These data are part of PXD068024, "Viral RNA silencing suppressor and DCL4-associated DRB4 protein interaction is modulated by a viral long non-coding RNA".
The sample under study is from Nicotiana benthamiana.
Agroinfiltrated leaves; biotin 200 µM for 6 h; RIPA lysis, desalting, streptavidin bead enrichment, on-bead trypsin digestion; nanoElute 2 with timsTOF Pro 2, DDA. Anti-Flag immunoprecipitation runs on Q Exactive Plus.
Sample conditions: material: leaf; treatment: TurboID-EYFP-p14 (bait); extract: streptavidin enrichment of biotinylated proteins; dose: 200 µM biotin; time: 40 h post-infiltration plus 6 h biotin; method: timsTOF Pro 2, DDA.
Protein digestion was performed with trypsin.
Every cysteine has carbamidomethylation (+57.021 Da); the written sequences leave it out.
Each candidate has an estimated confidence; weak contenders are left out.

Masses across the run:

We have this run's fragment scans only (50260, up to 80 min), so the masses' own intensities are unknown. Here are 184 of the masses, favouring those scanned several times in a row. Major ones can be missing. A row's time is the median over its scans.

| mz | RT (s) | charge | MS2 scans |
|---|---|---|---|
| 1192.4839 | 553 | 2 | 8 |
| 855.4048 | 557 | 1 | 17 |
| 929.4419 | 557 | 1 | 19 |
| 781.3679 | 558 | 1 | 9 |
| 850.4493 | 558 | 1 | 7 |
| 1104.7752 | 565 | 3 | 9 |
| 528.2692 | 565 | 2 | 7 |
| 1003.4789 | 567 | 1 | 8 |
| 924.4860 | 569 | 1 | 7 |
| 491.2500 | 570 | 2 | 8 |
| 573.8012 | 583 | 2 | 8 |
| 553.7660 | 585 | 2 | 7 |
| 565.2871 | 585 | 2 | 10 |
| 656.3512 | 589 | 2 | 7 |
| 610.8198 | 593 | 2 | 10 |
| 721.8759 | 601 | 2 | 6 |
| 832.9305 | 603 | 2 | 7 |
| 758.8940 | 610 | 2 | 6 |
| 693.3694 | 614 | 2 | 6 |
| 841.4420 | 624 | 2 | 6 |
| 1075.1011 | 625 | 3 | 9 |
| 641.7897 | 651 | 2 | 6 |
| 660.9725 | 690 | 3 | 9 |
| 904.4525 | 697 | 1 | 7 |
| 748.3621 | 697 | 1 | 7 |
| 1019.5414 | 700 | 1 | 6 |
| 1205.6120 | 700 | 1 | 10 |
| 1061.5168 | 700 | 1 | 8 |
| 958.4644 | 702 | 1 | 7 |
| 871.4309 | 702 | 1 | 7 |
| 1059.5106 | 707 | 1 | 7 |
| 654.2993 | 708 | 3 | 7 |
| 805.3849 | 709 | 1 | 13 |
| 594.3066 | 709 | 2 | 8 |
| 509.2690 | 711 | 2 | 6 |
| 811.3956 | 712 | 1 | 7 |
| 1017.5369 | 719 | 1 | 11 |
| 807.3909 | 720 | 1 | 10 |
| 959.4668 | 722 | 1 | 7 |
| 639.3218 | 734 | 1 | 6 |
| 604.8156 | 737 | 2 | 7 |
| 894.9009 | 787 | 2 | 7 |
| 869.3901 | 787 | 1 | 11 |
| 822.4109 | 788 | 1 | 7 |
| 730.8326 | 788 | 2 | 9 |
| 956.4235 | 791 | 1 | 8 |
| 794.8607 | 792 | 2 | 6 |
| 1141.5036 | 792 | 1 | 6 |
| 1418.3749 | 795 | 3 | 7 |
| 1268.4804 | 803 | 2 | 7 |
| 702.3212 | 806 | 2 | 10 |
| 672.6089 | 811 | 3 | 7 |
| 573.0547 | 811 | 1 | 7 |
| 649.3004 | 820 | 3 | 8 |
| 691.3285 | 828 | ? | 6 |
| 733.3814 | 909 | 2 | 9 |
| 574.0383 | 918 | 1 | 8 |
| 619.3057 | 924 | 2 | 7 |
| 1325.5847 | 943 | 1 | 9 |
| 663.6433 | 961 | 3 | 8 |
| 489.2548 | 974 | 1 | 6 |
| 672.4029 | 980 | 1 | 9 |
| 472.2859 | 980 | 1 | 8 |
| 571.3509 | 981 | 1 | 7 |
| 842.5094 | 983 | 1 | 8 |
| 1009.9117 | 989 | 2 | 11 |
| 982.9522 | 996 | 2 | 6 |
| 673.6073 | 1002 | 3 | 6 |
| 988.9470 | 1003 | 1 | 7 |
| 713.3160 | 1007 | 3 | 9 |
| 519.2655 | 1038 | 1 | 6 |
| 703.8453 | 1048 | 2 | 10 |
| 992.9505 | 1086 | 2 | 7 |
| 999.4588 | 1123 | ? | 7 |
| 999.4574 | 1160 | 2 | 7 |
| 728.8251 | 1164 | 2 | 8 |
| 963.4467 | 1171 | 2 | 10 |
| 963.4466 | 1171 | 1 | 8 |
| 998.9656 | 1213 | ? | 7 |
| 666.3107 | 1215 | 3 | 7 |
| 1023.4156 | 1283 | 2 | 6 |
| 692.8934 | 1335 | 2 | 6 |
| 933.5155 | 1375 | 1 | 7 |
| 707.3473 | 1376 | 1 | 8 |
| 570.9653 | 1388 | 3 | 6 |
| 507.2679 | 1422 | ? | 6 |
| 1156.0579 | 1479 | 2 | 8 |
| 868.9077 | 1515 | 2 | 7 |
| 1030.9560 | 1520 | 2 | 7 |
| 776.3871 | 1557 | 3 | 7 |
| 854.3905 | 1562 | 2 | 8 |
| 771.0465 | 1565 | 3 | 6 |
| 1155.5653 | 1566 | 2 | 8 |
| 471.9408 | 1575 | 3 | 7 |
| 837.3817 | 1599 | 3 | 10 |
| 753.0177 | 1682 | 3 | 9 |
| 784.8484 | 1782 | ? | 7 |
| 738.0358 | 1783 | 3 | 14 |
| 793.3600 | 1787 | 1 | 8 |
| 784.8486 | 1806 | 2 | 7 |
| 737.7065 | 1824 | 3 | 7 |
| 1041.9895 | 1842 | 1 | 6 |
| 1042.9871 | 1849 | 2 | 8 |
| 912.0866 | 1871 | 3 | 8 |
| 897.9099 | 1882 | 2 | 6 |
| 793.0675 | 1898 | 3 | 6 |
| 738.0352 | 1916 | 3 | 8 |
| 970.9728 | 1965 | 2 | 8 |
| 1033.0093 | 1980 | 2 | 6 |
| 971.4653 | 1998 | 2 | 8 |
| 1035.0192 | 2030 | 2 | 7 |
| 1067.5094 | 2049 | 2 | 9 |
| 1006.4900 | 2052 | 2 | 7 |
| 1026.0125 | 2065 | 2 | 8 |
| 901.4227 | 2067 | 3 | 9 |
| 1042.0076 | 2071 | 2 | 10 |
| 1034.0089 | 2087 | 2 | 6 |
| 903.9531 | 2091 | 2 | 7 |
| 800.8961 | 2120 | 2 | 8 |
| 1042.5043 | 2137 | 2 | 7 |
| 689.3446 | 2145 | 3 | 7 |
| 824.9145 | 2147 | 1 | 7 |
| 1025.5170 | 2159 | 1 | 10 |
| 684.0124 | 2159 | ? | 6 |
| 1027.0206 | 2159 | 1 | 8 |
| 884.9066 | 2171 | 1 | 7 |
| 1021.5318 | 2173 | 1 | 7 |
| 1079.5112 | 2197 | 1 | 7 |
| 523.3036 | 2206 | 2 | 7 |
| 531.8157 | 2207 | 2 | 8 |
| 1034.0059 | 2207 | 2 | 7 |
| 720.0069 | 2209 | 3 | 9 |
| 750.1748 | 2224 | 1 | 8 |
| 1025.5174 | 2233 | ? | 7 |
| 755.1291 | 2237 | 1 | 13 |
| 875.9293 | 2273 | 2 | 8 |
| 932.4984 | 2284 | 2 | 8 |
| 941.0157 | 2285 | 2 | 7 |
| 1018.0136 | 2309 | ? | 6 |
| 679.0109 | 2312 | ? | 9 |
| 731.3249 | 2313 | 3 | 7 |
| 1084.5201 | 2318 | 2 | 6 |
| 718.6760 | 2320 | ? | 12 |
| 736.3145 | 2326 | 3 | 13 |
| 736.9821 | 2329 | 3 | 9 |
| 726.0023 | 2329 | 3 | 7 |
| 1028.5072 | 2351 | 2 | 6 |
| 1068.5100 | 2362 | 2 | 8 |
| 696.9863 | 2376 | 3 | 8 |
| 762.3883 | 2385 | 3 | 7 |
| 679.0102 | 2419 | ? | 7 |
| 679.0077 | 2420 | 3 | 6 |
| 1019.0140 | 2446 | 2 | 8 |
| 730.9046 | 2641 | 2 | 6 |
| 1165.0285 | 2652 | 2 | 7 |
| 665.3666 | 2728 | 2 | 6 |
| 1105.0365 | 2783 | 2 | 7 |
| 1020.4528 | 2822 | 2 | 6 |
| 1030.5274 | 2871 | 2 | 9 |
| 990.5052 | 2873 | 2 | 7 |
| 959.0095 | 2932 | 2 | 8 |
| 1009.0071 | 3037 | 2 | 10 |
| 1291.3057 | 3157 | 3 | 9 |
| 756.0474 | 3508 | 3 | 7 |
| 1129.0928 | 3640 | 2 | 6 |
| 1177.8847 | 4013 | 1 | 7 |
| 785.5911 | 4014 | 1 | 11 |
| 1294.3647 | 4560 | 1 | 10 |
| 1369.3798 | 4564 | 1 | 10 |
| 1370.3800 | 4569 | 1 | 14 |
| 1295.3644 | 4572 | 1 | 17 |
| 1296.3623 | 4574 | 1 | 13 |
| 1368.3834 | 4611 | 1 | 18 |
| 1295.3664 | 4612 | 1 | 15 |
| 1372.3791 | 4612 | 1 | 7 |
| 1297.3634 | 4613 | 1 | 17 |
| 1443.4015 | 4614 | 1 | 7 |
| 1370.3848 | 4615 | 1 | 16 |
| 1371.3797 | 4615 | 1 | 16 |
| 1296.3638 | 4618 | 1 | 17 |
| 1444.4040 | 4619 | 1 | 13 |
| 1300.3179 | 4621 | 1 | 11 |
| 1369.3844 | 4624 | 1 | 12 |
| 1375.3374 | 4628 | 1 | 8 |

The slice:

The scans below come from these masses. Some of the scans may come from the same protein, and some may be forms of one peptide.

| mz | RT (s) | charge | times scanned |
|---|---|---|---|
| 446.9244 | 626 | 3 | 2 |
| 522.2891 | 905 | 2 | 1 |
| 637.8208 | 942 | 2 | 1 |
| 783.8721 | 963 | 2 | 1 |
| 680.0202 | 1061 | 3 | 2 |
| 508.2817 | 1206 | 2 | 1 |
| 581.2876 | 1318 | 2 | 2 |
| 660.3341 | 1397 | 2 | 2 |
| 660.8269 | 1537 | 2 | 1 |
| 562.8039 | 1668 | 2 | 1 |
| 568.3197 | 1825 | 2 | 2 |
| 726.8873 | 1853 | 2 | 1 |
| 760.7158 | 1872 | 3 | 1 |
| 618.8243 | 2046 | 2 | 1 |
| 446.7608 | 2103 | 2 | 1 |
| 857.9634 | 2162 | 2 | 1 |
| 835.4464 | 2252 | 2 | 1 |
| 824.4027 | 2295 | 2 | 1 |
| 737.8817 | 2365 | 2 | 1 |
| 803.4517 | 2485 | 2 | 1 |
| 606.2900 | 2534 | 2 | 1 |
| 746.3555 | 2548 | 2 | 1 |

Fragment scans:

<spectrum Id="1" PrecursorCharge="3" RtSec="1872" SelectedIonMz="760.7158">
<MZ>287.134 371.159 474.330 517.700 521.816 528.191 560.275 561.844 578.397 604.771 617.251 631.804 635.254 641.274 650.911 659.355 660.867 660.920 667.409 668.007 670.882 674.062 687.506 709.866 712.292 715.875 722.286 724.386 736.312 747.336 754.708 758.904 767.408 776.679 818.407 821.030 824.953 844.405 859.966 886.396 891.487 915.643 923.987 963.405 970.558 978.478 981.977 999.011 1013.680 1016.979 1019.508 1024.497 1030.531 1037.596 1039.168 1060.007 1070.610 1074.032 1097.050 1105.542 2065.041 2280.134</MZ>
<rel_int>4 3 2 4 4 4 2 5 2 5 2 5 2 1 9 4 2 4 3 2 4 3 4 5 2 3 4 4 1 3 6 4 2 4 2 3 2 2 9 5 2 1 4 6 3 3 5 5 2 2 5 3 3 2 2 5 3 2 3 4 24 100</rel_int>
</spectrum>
Potential peptides:
- SQAM[+15.9949]EAISEGKLEEASELLTK: strong
Annotation: 287.13 -> b3, 474.33 -> y4, 659.36 -> y12^2, 747.34 -> b7, 754.71 -> precursor-H2O^3, 758.90 -> y14-NH3^2, 767.41 -> y14^2, 923.99 -> y17^2, 963.41 -> b9, 1016.98 -> b19^2, 1019.51 -> y9, 1024.50 -> y19-NH3^2, 1097.05 -> y20^2, 2065.04 -> y19, 2280.13 -> precursor

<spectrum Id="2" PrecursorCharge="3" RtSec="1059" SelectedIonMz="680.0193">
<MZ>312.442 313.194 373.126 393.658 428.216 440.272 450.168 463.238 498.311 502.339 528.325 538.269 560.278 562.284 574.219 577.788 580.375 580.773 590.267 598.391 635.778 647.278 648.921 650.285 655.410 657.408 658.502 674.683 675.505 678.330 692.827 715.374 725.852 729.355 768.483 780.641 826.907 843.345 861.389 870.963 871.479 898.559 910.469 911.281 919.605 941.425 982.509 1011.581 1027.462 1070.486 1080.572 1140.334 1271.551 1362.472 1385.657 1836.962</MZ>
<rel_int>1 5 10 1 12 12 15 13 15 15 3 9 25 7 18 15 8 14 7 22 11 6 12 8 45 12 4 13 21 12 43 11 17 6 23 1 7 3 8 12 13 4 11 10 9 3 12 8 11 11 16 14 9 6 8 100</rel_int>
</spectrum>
Potential peptides:
- SNPSKPSAEEDQLGPIIQK: strong
Annotation: 440.27 -> y8-NH3^2, 598.39 -> y5, 635.78 -> b12^2, 655.41 -> y6, 768.48 -> y7, 910.47 -> y17-NH3^2, 1011.58 -> y9, 1027.46 -> b10, 1836.96 -> y17

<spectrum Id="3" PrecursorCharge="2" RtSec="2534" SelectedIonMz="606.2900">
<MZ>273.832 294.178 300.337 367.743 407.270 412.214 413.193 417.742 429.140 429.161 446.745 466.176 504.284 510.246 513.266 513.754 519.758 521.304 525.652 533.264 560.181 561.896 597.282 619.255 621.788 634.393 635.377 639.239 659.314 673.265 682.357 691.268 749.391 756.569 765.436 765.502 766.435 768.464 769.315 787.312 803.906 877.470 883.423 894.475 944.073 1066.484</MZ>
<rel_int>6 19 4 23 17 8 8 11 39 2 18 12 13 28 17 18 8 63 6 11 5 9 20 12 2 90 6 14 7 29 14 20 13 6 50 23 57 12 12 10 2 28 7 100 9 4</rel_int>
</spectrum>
Potential peptides:
- EGMEMLNIFK: very strong
Annotation: 294.18 -> y2, 407.27 -> y3, 429.14 -> b4-H2O, 504.28 -> y4-NH3, 513.27 -> y8^2, 521.30 -> y4, 533.26 -> y9-NH3^2, 560.18 -> b5-H2O, 597.28 -> precursor-H2O^2, 634.39 -> y5, 673.27 -> b6-H2O, 691.27 -> b6, 765.44 -> y6, 787.31 -> b7-H2O, 894.48 -> y7

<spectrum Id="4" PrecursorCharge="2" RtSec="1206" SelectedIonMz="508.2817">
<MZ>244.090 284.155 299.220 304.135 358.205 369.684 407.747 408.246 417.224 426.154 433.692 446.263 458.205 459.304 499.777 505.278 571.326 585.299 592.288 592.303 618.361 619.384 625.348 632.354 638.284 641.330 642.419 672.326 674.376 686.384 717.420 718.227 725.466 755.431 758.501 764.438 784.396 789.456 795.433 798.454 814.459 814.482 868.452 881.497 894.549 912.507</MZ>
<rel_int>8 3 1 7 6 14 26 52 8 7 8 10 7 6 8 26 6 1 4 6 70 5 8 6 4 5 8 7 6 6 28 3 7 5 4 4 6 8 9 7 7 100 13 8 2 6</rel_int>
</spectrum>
Potential peptides:
- NSPVLFNPK: very strong
Annotation: 358.21 -> y3, 407.75 -> y7^2, 499.78 -> precursor-NH3^2, 505.28 -> y4, 571.33 -> internal PVLFN, 618.36 -> y5, 641.33 -> b6-NH3, 717.42 -> y6, 814.48 -> y7

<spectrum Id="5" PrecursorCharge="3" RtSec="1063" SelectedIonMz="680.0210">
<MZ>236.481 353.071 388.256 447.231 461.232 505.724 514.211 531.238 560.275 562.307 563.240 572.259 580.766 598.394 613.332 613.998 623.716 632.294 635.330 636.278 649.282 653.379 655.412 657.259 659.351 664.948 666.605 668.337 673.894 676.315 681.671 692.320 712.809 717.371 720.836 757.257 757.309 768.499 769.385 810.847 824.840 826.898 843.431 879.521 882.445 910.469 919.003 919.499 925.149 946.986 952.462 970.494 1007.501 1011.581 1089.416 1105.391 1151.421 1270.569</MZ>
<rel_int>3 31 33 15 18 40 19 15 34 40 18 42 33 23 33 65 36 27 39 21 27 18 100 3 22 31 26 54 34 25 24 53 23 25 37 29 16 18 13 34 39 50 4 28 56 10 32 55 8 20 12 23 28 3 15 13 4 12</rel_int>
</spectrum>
Same precursor as scan 2 and at about the same time. Shared peaks include that scan's y5, y6, y7 and y9.
Potential peptides:
- SNPSKPSAEEDQLGPIIQK: strong
Annotation: 388.26 -> y3, 505.72 -> b10-NH3^2, 562.31 -> y10-NH3^2, 563.24 -> b11-NH3^2, 598.39 -> y5, 635.33 -> y11^2, 655.41 -> y6, 692.32 -> b13^2, 720.84 -> b14^2, 768.50 -> y7, 769.39 -> b8, 879.52 -> y8-NH3, 882.45 -> b17^2, 910.47 -> y17-NH3^2, 919.00 -> y17^2, 919.50 -> y17^2 iso1, 1011.58 -> y9, 1270.57 -> b12

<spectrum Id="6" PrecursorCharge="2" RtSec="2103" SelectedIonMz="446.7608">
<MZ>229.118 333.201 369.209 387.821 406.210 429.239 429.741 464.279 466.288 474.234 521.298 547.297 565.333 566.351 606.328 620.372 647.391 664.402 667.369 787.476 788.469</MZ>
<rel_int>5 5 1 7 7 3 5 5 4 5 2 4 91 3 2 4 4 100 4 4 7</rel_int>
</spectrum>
Potential peptides:
- DLVTGFLK: strong
Annotation: 229.12 -> b2, 565.33 -> y5, 664.40 -> y6

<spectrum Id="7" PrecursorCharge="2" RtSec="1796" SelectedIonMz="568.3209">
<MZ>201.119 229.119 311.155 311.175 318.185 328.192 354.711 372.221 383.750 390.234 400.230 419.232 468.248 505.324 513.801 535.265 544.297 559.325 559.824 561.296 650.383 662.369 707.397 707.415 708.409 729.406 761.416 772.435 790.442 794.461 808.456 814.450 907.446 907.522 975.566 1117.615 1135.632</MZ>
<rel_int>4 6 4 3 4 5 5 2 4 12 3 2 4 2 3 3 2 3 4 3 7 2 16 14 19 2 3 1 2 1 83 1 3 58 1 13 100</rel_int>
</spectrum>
Against scan 6, the neutral mass is about 243.12 Da heavier. Shared peaks include that scan's b2. Shifted by that mass: scan 6's y5 to 808.46 (y7 here), y6 to 907.52 (y8 here).
Potential peptides:
- DLVTGFLKDK: very strong
Annotation: 229.12 -> b2, 328.19 -> b3, 372.22 -> y3-H2O, 390.23 -> y3, 419.23 -> internal TGFL, 468.25 -> b5-H2O, 559.33 -> precursor-H2O^2, 559.82 -> precursor-H2O^2 iso1, 650.38 -> y5, 707.42 -> y6, 790.44 -> y7-H2O, 808.46 -> y7, 907.52 -> y8, 1135.63 -> precursor

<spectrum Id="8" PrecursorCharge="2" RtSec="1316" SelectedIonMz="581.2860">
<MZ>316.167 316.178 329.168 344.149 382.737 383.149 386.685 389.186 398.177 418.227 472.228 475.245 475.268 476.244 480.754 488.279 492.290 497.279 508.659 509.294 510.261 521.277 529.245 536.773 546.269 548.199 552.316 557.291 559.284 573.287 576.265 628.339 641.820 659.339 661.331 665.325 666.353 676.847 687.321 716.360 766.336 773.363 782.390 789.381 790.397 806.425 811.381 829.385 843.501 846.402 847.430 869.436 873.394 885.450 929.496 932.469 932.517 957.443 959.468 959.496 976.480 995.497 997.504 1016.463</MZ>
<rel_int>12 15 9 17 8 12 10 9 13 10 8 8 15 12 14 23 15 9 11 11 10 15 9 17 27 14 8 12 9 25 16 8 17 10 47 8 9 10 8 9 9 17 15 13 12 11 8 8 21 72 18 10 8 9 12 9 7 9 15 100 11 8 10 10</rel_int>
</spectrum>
Potential peptides:
- AMLGQWGEAAK: very strong
Annotation: 316.17 -> b3, 386.69 -> y7-NH3^2, 418.23 -> y4, 475.25 -> y5, 536.77 -> y10-H2O^2, 661.33 -> y6, 687.32 -> b6, 789.38 -> y7, 829.39 -> y8-NH3, 846.40 -> y8, 873.39 -> b8, 959.50 -> y9

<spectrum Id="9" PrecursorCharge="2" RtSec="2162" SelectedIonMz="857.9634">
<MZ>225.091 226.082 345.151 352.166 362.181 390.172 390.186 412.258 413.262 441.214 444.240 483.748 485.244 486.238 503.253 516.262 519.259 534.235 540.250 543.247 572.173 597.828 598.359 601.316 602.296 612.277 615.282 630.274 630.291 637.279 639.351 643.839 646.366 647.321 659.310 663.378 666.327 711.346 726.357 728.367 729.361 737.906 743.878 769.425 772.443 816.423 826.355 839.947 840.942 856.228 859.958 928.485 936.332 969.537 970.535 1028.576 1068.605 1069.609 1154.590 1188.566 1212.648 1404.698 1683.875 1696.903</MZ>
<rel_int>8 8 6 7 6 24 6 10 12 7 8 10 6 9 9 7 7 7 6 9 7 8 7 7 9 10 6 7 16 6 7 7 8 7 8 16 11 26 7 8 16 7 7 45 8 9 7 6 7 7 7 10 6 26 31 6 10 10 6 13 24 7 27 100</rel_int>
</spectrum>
Potential peptides:
- QNFIGSVLSGGGSVPAPK: strong
Annotation: 226.08 -> b2-NH3, 362.18 -> a3, 390.17 -> b3, 412.26 -> y4, 485.24 -> b4-H2O, 486.24 -> b4-NH3, 503.25 -> b4, 543.25 -> b5-NH3, 597.83 -> y14-H2O^2, 598.36 -> y6, 630.29 -> b6-NH3, 647.32 -> b6, 663.38 -> y15^2, 728.37 -> b7-H2O, 729.36 -> b7-NH3, 769.43 -> y9, 928.49 -> b9-H2O, 969.54 -> y11, 970.54 -> y11 iso1, 1068.61 -> y12, 1069.61 -> y12 iso1, 1212.65 -> y14

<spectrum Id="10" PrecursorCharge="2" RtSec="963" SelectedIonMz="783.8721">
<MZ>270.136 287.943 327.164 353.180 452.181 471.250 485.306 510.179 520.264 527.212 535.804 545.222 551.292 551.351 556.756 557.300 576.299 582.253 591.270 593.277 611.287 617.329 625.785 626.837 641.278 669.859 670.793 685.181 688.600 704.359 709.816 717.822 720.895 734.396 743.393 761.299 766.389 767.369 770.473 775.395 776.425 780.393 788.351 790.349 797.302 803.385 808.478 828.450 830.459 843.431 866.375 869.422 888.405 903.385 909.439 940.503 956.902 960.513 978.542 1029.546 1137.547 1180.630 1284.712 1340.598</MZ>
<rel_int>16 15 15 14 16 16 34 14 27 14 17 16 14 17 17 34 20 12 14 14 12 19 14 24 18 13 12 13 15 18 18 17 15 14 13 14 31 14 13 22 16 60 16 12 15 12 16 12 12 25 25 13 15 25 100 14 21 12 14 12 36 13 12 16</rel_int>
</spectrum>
Potential peptides:
- LNSDDLETQYAAAR: strong
Annotation: 527.21 -> b5-H2O, 545.22 -> b5, 551.29 -> y5, 641.28 -> b6-NH3, 780.39 -> y7, 888.41 -> b8, 909.44 -> y8, 1137.55 -> y10

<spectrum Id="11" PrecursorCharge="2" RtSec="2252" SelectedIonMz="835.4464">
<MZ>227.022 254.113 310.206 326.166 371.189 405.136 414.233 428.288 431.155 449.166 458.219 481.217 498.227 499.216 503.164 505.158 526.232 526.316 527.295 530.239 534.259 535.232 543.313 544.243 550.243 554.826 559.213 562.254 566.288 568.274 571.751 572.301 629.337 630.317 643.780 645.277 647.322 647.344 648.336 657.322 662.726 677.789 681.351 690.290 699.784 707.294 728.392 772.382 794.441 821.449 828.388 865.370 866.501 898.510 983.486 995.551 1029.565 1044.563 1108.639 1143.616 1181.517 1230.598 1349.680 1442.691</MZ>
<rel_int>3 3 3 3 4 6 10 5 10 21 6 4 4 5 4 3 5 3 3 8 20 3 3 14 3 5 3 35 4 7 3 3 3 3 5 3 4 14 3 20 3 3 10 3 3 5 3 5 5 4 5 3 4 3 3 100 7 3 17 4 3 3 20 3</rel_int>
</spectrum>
Potential peptides:
- SMTEIIPGLQGDLPAK: strong
Annotation: 428.29 -> y4, 431.16 -> b4-H2O, 449.17 -> b4, 534.26 -> a5, 543.31 -> y5, 544.24 -> b5-H2O, 554.83 -> y11^2, 562.25 -> b5, 568.27 -> internal PGLQGD, 657.32 -> b6-H2O, 728.39 -> y7, 772.38 -> b7, 898.51 -> y9, 995.55 -> y10, 1108.64 -> y11

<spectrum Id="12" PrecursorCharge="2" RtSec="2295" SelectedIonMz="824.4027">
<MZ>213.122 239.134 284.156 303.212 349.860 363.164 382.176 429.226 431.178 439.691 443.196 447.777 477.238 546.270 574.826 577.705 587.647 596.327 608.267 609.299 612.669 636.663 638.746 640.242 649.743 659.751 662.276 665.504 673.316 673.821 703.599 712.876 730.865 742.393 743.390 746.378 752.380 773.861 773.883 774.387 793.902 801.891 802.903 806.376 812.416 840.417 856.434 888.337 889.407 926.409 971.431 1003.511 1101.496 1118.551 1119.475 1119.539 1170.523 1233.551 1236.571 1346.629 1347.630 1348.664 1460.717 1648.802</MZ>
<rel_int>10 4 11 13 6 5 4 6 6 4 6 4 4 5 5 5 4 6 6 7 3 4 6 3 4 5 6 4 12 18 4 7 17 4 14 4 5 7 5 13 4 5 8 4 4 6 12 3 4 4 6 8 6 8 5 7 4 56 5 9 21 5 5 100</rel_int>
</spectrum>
Potential peptides:
- TSILDDFNFYEKR: very strong
Annotation: 284.16 -> b3-H2O, 303.21 -> y2, 608.27 -> y9-H2O^2, 673.82 -> y10^2, 742.39 -> y5, 773.88 -> y12^2, 856.43 -> y6, 889.41 -> b8-NH3, 1003.51 -> y7, 1101.50 -> y8-NH3, 1233.55 -> y9, 1346.63 -> y10

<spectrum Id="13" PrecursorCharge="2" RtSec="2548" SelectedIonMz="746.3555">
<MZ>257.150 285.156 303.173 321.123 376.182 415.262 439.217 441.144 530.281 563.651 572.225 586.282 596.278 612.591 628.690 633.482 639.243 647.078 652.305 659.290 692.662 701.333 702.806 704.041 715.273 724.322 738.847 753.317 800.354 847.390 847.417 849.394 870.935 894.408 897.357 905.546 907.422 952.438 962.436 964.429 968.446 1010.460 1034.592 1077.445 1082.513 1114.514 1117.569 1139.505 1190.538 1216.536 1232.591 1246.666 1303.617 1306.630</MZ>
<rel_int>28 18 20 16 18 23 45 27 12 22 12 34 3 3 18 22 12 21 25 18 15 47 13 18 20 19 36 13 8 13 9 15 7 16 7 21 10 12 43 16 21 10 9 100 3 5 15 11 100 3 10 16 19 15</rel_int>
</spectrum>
Potential peptides:
- TSILDDFNFYEK: very strong
Annotation: 415.26 -> b4, 439.22 -> y3, 530.28 -> b5, 586.28 -> y4, 652.31 -> y10^2, 847.39 -> y6, 962.44 -> y7, 1077.45 -> y8, 1190.54 -> y9, 1216.54 -> b10, 1303.62 -> y10

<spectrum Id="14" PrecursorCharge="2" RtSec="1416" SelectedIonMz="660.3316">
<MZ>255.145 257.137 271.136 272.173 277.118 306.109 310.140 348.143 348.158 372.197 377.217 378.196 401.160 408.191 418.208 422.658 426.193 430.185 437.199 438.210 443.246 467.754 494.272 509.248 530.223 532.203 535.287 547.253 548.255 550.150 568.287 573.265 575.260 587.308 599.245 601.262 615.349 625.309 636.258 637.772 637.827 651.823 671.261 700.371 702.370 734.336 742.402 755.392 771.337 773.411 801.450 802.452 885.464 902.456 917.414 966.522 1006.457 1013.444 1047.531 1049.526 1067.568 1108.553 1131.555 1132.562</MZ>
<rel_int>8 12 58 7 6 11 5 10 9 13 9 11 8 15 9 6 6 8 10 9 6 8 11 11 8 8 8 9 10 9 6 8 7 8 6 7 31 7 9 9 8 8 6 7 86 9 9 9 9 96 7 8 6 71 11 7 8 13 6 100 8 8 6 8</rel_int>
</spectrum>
Potential peptides:
- NGVFEASTELPR: very strong
Annotation: 255.15 -> y2-NH3, 271.14 -> b3, 272.17 -> y2, 277.12 -> internal FE, 348.16 -> internal FEA, 418.21 -> b4, 530.22 -> b5-NH3, 547.25 -> b5, 601.26 -> b6-NH3, 615.35 -> y5, 651.82 -> precursor-NH3^2, 702.37 -> y6, 755.39 -> y7-H2O, 773.41 -> y7, 902.46 -> y8, 917.41 -> b9-H2O, 1049.53 -> y9, 1131.56 -> y10-NH3

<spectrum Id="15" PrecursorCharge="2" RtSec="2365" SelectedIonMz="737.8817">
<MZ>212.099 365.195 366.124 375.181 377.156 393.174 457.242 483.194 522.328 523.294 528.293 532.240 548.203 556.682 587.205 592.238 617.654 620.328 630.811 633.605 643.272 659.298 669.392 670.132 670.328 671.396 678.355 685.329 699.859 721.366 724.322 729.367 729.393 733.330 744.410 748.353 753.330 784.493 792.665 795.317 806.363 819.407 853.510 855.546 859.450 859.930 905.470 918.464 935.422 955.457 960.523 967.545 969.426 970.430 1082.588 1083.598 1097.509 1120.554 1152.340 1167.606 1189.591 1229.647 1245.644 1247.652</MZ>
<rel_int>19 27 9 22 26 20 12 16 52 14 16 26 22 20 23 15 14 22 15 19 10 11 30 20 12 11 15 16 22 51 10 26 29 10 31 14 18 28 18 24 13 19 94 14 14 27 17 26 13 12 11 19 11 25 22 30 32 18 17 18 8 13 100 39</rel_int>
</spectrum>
Potential peptides:
- TQYDNALFYVIK: very strong
Annotation: 212.10 -> b2-H2O, 393.17 -> b3, 522.33 -> y4, 669.39 -> y5, 678.36 -> y11-H2O^2, 729.37 -> precursor-NH3^2, 806.36 -> b7, 853.51 -> y7, 935.42 -> b8-H2O, 967.55 -> y8, 1082.59 -> y9, 1083.60 -> y9 iso1, 1245.64 -> y10

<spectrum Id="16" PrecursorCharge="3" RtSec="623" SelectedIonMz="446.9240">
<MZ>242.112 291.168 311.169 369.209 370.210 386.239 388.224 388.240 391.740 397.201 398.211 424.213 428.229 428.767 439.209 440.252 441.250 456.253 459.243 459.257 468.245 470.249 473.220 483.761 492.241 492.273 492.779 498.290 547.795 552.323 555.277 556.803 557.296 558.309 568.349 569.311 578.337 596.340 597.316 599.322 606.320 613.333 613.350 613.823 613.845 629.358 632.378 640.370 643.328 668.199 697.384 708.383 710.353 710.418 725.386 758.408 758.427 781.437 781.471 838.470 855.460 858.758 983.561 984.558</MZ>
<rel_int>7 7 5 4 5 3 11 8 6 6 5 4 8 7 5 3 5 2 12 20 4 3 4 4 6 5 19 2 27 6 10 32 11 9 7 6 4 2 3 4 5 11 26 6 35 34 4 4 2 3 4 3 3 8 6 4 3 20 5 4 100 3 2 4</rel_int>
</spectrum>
Potential peptides:
- IIEKPEAVAPGSK: very strong
Annotation: 242.11 -> internal PGS, 291.17 -> y3, 370.21 -> y4-H2O, 388.22 -> y4, 428.23 -> y9^2, 441.25 -> precursor-NH3^3, 459.26 -> y5, 468.25 -> internal PEAVA, 483.76 -> y10-NH3^2, 492.27 -> y10^2, 547.80 -> y11-H2O^2, 556.80 -> y11^2, 613.35 -> y12^2, 629.36 -> y7, 710.42 -> b6, 758.41 -> y8, 781.44 -> b7, 855.46 -> y9, 983.56 -> y10

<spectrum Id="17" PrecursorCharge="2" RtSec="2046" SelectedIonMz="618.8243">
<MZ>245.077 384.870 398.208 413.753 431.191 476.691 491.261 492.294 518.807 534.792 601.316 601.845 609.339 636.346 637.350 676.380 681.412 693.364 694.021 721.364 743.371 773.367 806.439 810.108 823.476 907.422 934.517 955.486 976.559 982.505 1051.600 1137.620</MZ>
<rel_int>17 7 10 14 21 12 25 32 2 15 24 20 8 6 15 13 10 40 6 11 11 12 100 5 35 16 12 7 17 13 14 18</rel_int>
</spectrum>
Potential peptides:
- EMAVIGGSGLFR: strong
Annotation: 431.19 -> b4, 492.29 -> y4, 636.35 -> y6, 693.36 -> y7, 806.44 -> y8, 976.56 -> y10

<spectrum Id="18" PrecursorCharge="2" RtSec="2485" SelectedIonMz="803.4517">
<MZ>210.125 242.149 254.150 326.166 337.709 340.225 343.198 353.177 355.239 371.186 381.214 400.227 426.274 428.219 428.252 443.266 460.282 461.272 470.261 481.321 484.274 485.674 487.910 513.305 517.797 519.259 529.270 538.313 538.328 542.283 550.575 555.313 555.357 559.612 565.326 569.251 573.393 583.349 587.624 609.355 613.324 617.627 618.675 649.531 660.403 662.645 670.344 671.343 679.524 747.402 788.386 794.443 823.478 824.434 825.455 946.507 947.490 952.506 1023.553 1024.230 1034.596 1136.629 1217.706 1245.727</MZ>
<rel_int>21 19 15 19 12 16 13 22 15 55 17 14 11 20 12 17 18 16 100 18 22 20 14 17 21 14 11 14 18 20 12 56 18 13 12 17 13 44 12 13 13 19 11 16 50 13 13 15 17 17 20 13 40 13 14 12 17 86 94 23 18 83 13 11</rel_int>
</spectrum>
Potential peptides:
- VAAEVIAEYTVTALR: very strong
Annotation: 242.15 -> b3, 343.20 -> a4, 353.18 -> b4-H2O, 371.19 -> b4, 443.27 -> y4-NH3, 460.28 -> y4, 470.26 -> b5, 565.33 -> b6-H2O, 583.35 -> b6, 609.36 -> y11-H2O^2, 660.40 -> y6, 794.44 -> precursor-H2O^2, 823.48 -> y7, 952.51 -> y8, 1023.55 -> y9, 1136.63 -> y10, 1217.71 -> y11-H2O

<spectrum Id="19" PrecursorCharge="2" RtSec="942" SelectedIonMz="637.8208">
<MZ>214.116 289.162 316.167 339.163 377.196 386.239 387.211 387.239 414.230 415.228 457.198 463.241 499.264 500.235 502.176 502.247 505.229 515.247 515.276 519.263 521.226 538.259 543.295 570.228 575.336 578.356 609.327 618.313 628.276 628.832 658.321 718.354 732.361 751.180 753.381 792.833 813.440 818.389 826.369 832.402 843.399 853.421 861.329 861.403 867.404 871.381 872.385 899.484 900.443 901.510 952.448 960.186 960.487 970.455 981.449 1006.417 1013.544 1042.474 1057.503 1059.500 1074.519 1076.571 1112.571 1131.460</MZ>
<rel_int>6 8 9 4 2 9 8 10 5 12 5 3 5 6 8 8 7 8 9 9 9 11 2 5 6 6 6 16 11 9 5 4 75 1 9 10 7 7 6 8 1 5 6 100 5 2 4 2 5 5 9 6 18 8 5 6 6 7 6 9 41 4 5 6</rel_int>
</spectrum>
Potential peptides:
- SINVENIESNR: very strong
Annotation: 214.12 -> internal NV, 289.16 -> y2, 386.24 -> a4, 414.23 -> b4, 505.23 -> y4, 618.31 -> y5, 732.36 -> y6, 753.38 -> b7-NH3, 843.40 -> y7-H2O, 861.40 -> y7, 960.49 -> y8, 1057.50 -> y9-NH3, 1074.52 -> y9

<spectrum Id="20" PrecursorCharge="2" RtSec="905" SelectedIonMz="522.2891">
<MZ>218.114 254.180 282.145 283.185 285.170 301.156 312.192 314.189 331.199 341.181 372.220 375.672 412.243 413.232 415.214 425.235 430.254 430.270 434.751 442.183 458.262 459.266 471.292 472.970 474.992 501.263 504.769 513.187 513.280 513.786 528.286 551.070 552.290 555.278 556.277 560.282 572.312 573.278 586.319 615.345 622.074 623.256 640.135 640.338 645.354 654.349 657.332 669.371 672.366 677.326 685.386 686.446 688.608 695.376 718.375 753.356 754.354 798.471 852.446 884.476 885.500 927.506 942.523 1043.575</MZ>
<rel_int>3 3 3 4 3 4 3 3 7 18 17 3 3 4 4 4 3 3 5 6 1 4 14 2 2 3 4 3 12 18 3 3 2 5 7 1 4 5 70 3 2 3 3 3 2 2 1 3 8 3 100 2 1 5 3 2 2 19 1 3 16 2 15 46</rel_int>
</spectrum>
Potential peptides:
- TGSIVDVPAGK: very strong
Annotation: 218.11 -> a3, 341.18 -> b4-H2O, 372.22 -> y4, 458.26 -> b5, 471.29 -> y5, 513.28 -> precursor-H2O^2, 555.28 -> b6-H2O, 586.32 -> y6, 654.35 -> b7-H2O, 685.39 -> y7, 798.47 -> y8, 885.50 -> y9, 942.52 -> y10, 1043.58 -> precursor

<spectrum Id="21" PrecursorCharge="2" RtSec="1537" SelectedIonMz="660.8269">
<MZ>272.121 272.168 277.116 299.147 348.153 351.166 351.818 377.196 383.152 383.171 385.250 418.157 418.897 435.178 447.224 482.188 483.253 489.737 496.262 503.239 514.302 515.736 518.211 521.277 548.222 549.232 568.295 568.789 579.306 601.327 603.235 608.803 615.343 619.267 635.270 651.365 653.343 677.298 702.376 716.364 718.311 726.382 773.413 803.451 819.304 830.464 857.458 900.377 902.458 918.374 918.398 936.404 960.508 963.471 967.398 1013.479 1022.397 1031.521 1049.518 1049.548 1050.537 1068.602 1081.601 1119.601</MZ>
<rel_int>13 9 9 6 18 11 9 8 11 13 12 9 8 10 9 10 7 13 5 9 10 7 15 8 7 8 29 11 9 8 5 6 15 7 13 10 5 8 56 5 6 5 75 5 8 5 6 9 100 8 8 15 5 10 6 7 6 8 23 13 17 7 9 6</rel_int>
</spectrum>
Against scan 14, the neutral mass is about 0.99 Da heavier. Recurring here: that scan's y2, y5, y6, y7, y8 and y9. Moved by the same mass: that scan's b3 to 272.12.
Potential peptides:
- N[+0.9840]GVFEASTELPR: very strong
Annotation: 272.12 -> b3, 272.17 -> y2, 277.12 -> internal FE, 348.15 -> internal FEA, 385.25 -> y3, 447.22 -> internal VFEA, 514.30 -> y4, 615.34 -> y5, 619.27 -> b6, 702.38 -> y6, 773.41 -> y7, 902.46 -> y8, 918.37 -> b9-H2O, 936.40 -> b9, 1031.52 -> y9-H2O, 1049.52 -> y9

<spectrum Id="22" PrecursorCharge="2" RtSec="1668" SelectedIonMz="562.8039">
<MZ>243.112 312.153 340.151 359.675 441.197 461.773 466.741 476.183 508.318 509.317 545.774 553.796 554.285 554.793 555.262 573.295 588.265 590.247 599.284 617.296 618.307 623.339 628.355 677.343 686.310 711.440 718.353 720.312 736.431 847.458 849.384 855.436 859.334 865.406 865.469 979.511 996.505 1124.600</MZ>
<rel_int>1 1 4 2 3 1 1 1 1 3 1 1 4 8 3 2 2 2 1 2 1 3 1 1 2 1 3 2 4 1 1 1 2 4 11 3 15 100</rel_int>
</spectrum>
Potential peptides:
- KMELDTFLK: very strong
Annotation: 243.11 -> b2-NH3, 359.68 -> b6^2, 508.32 -> y4, 553.80 -> precursor-H2O^2, 554.29 -> precursor-NH3^2, 599.28 -> b5-H2O, 617.30 -> b5, 623.34 -> y5, 718.35 -> b6, 736.43 -> y6, 847.46 -> y7-H2O, 865.41 -> b7, 865.47 -> y7, 996.51 -> y8, 1124.60 -> precursor

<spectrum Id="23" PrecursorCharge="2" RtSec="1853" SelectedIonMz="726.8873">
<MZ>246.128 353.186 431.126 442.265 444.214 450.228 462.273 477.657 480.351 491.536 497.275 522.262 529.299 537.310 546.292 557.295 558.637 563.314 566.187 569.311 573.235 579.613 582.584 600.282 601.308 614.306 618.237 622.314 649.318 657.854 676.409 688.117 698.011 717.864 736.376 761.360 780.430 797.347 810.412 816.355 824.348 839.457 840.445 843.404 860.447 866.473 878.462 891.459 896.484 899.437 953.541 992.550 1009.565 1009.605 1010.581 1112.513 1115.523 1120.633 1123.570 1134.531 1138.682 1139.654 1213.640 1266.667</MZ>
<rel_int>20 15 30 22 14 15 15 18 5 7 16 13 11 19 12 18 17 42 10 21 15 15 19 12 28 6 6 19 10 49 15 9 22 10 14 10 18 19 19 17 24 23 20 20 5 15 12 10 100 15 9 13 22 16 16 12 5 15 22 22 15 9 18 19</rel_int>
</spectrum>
Potential peptides:
- SVEQLGYITSLSR: very strong
Annotation: 444.21 -> b4, 462.27 -> y4, 529.30 -> a5, 546.29 -> y5-NH3, 557.30 -> b5, 563.31 -> y5, 569.31 -> y10^2, 614.31 -> b6, 676.41 -> y6, 839.46 -> y7, 878.46 -> y8-H2O, 896.48 -> y8, 992.55 -> y9-NH3, 1009.57 -> y9, 1266.67 -> y11

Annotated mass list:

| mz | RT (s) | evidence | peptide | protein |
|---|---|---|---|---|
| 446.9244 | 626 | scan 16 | IIEKPEAVAPGSK | YTH domain-containing family protein (A0A1U7W385) |
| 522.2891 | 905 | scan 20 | TGSIVDVPAGK | atp1 |
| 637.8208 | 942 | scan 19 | SINVENIESNR | Fructose-bisphosphate aldolase (A0A1U7YCG5) |
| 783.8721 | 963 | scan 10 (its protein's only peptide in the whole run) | LNSDDLETQYAAAR | Proline iminopeptidase (A0A1U7V9G8) (rests on one peptide) |
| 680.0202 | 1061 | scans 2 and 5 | SNPSKPSAEEDQLGPIIQK | YTH domain-containing family protein (A0A1U7W385) |
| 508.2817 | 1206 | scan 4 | NSPVLFNPK | YTH domain-containing family protein (A0A1U7W385) |
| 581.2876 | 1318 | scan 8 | AMLGQWGEAAK | FAM10 family protein At4g22670-like isoform X1 (A0A1U7WQ81) |
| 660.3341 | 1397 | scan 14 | NGVFEASTELPR | YTH domain-containing family protein (A0A1U7W385) |
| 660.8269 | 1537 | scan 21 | N[+0.9840]GVFEASTELPR | YTH domain-containing family protein (A0A1U7W385) |
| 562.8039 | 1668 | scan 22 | KMELDTFLK | atp1 |
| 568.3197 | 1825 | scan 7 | DLVTGFLKDK | Lysosomal beta glucosidase-like (A0A1U7X9H3) |
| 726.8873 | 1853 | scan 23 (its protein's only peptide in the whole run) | SVEQLGYITSLSR | Zinc-metallopeptidase, peroxisomal-like isoform X1 (A0A1U7X8F6) (rests on one peptide) |
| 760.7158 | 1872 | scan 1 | SQAM[+15.9949]EAISEGKLEEASELLTK | FAM10 family protein At4g22670-like isoform X1 (A0A1U7WQ81) |
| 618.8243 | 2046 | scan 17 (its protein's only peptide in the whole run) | EMAVIGGSGLFR | Dirigent protein (A0A1U7XU07) (rests on one peptide) |
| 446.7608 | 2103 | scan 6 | DLVTGFLK | Lysosomal beta glucosidase-like (A0A1U7X9H3) |
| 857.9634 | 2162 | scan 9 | QNFIGSVLSGGGSVPAPK | Lysosomal beta glucosidase-like (A0A1U7X9H3) |
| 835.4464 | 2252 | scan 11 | SMTEIIPGLQGDLPAK | Lysosomal beta glucosidase-like (A0A1U7X9H3) |
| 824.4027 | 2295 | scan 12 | TSILDDFNFYEKR | YTH domain-containing family protein (A0A1U7W385) |
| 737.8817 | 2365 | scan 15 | TQYDNALFYVIK | YTH domain-containing family protein (A0A1U7W385) |
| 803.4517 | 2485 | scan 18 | VAAEVIAEYTVTALR | Fructose-bisphosphate aldolase (A0A1U7YCG5) |
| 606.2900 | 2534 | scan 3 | EGMEMLNIFK | YTH domain-containing family protein (A0A1U7W385) |
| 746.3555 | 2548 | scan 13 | TSILDDFNFYEK | YTH domain-containing family protein (A0A1U7W385) |

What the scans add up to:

- Scans 1 and 8: 2 peptides of FAM10 family protein At4g22670-like isoform X1 (LOC104229745, A0A1U7WQ81, Nicotiana sylvestris). These scans cover residues 127-147 and 201-211 of its 411 residues.
- Scans 2, 3, 4, 5, 12, 13, 14, 15, 16 and 21: 8 peptides of YTH domain-containing family protein (LOC104224524, A0A1U7W385, Nicotiana sylvestris). These scans cover residues 6-18, 196-204, 290-301, 309-327, 336-347, 474-483 and 489-501 of its 568 residues.
- Scans 6, 7, 9 and 11: 4 peptides of Lysosomal beta glucosidase-like (LOC104234444, A0A1U7X9H3, Nicotiana sylvestris). These scans cover residues 70-87, 195-210 and 289-298 of its 628 residues.
- Scans 18 and 19: 2 peptides of Fructose-bisphosphate aldolase (LOC104245697, A0A1U7YCG5, Nicotiana sylvestris). These scans cover residues 42-52 and 238-252 of its 357 residues.
- Scans 20 and 22: 2 peptides of ATP synthase subunit alpha (atp1, Q5M9V4, Nicotiana tabacum). These scans cover residues 93-103 and 494-502 of its 509 residues.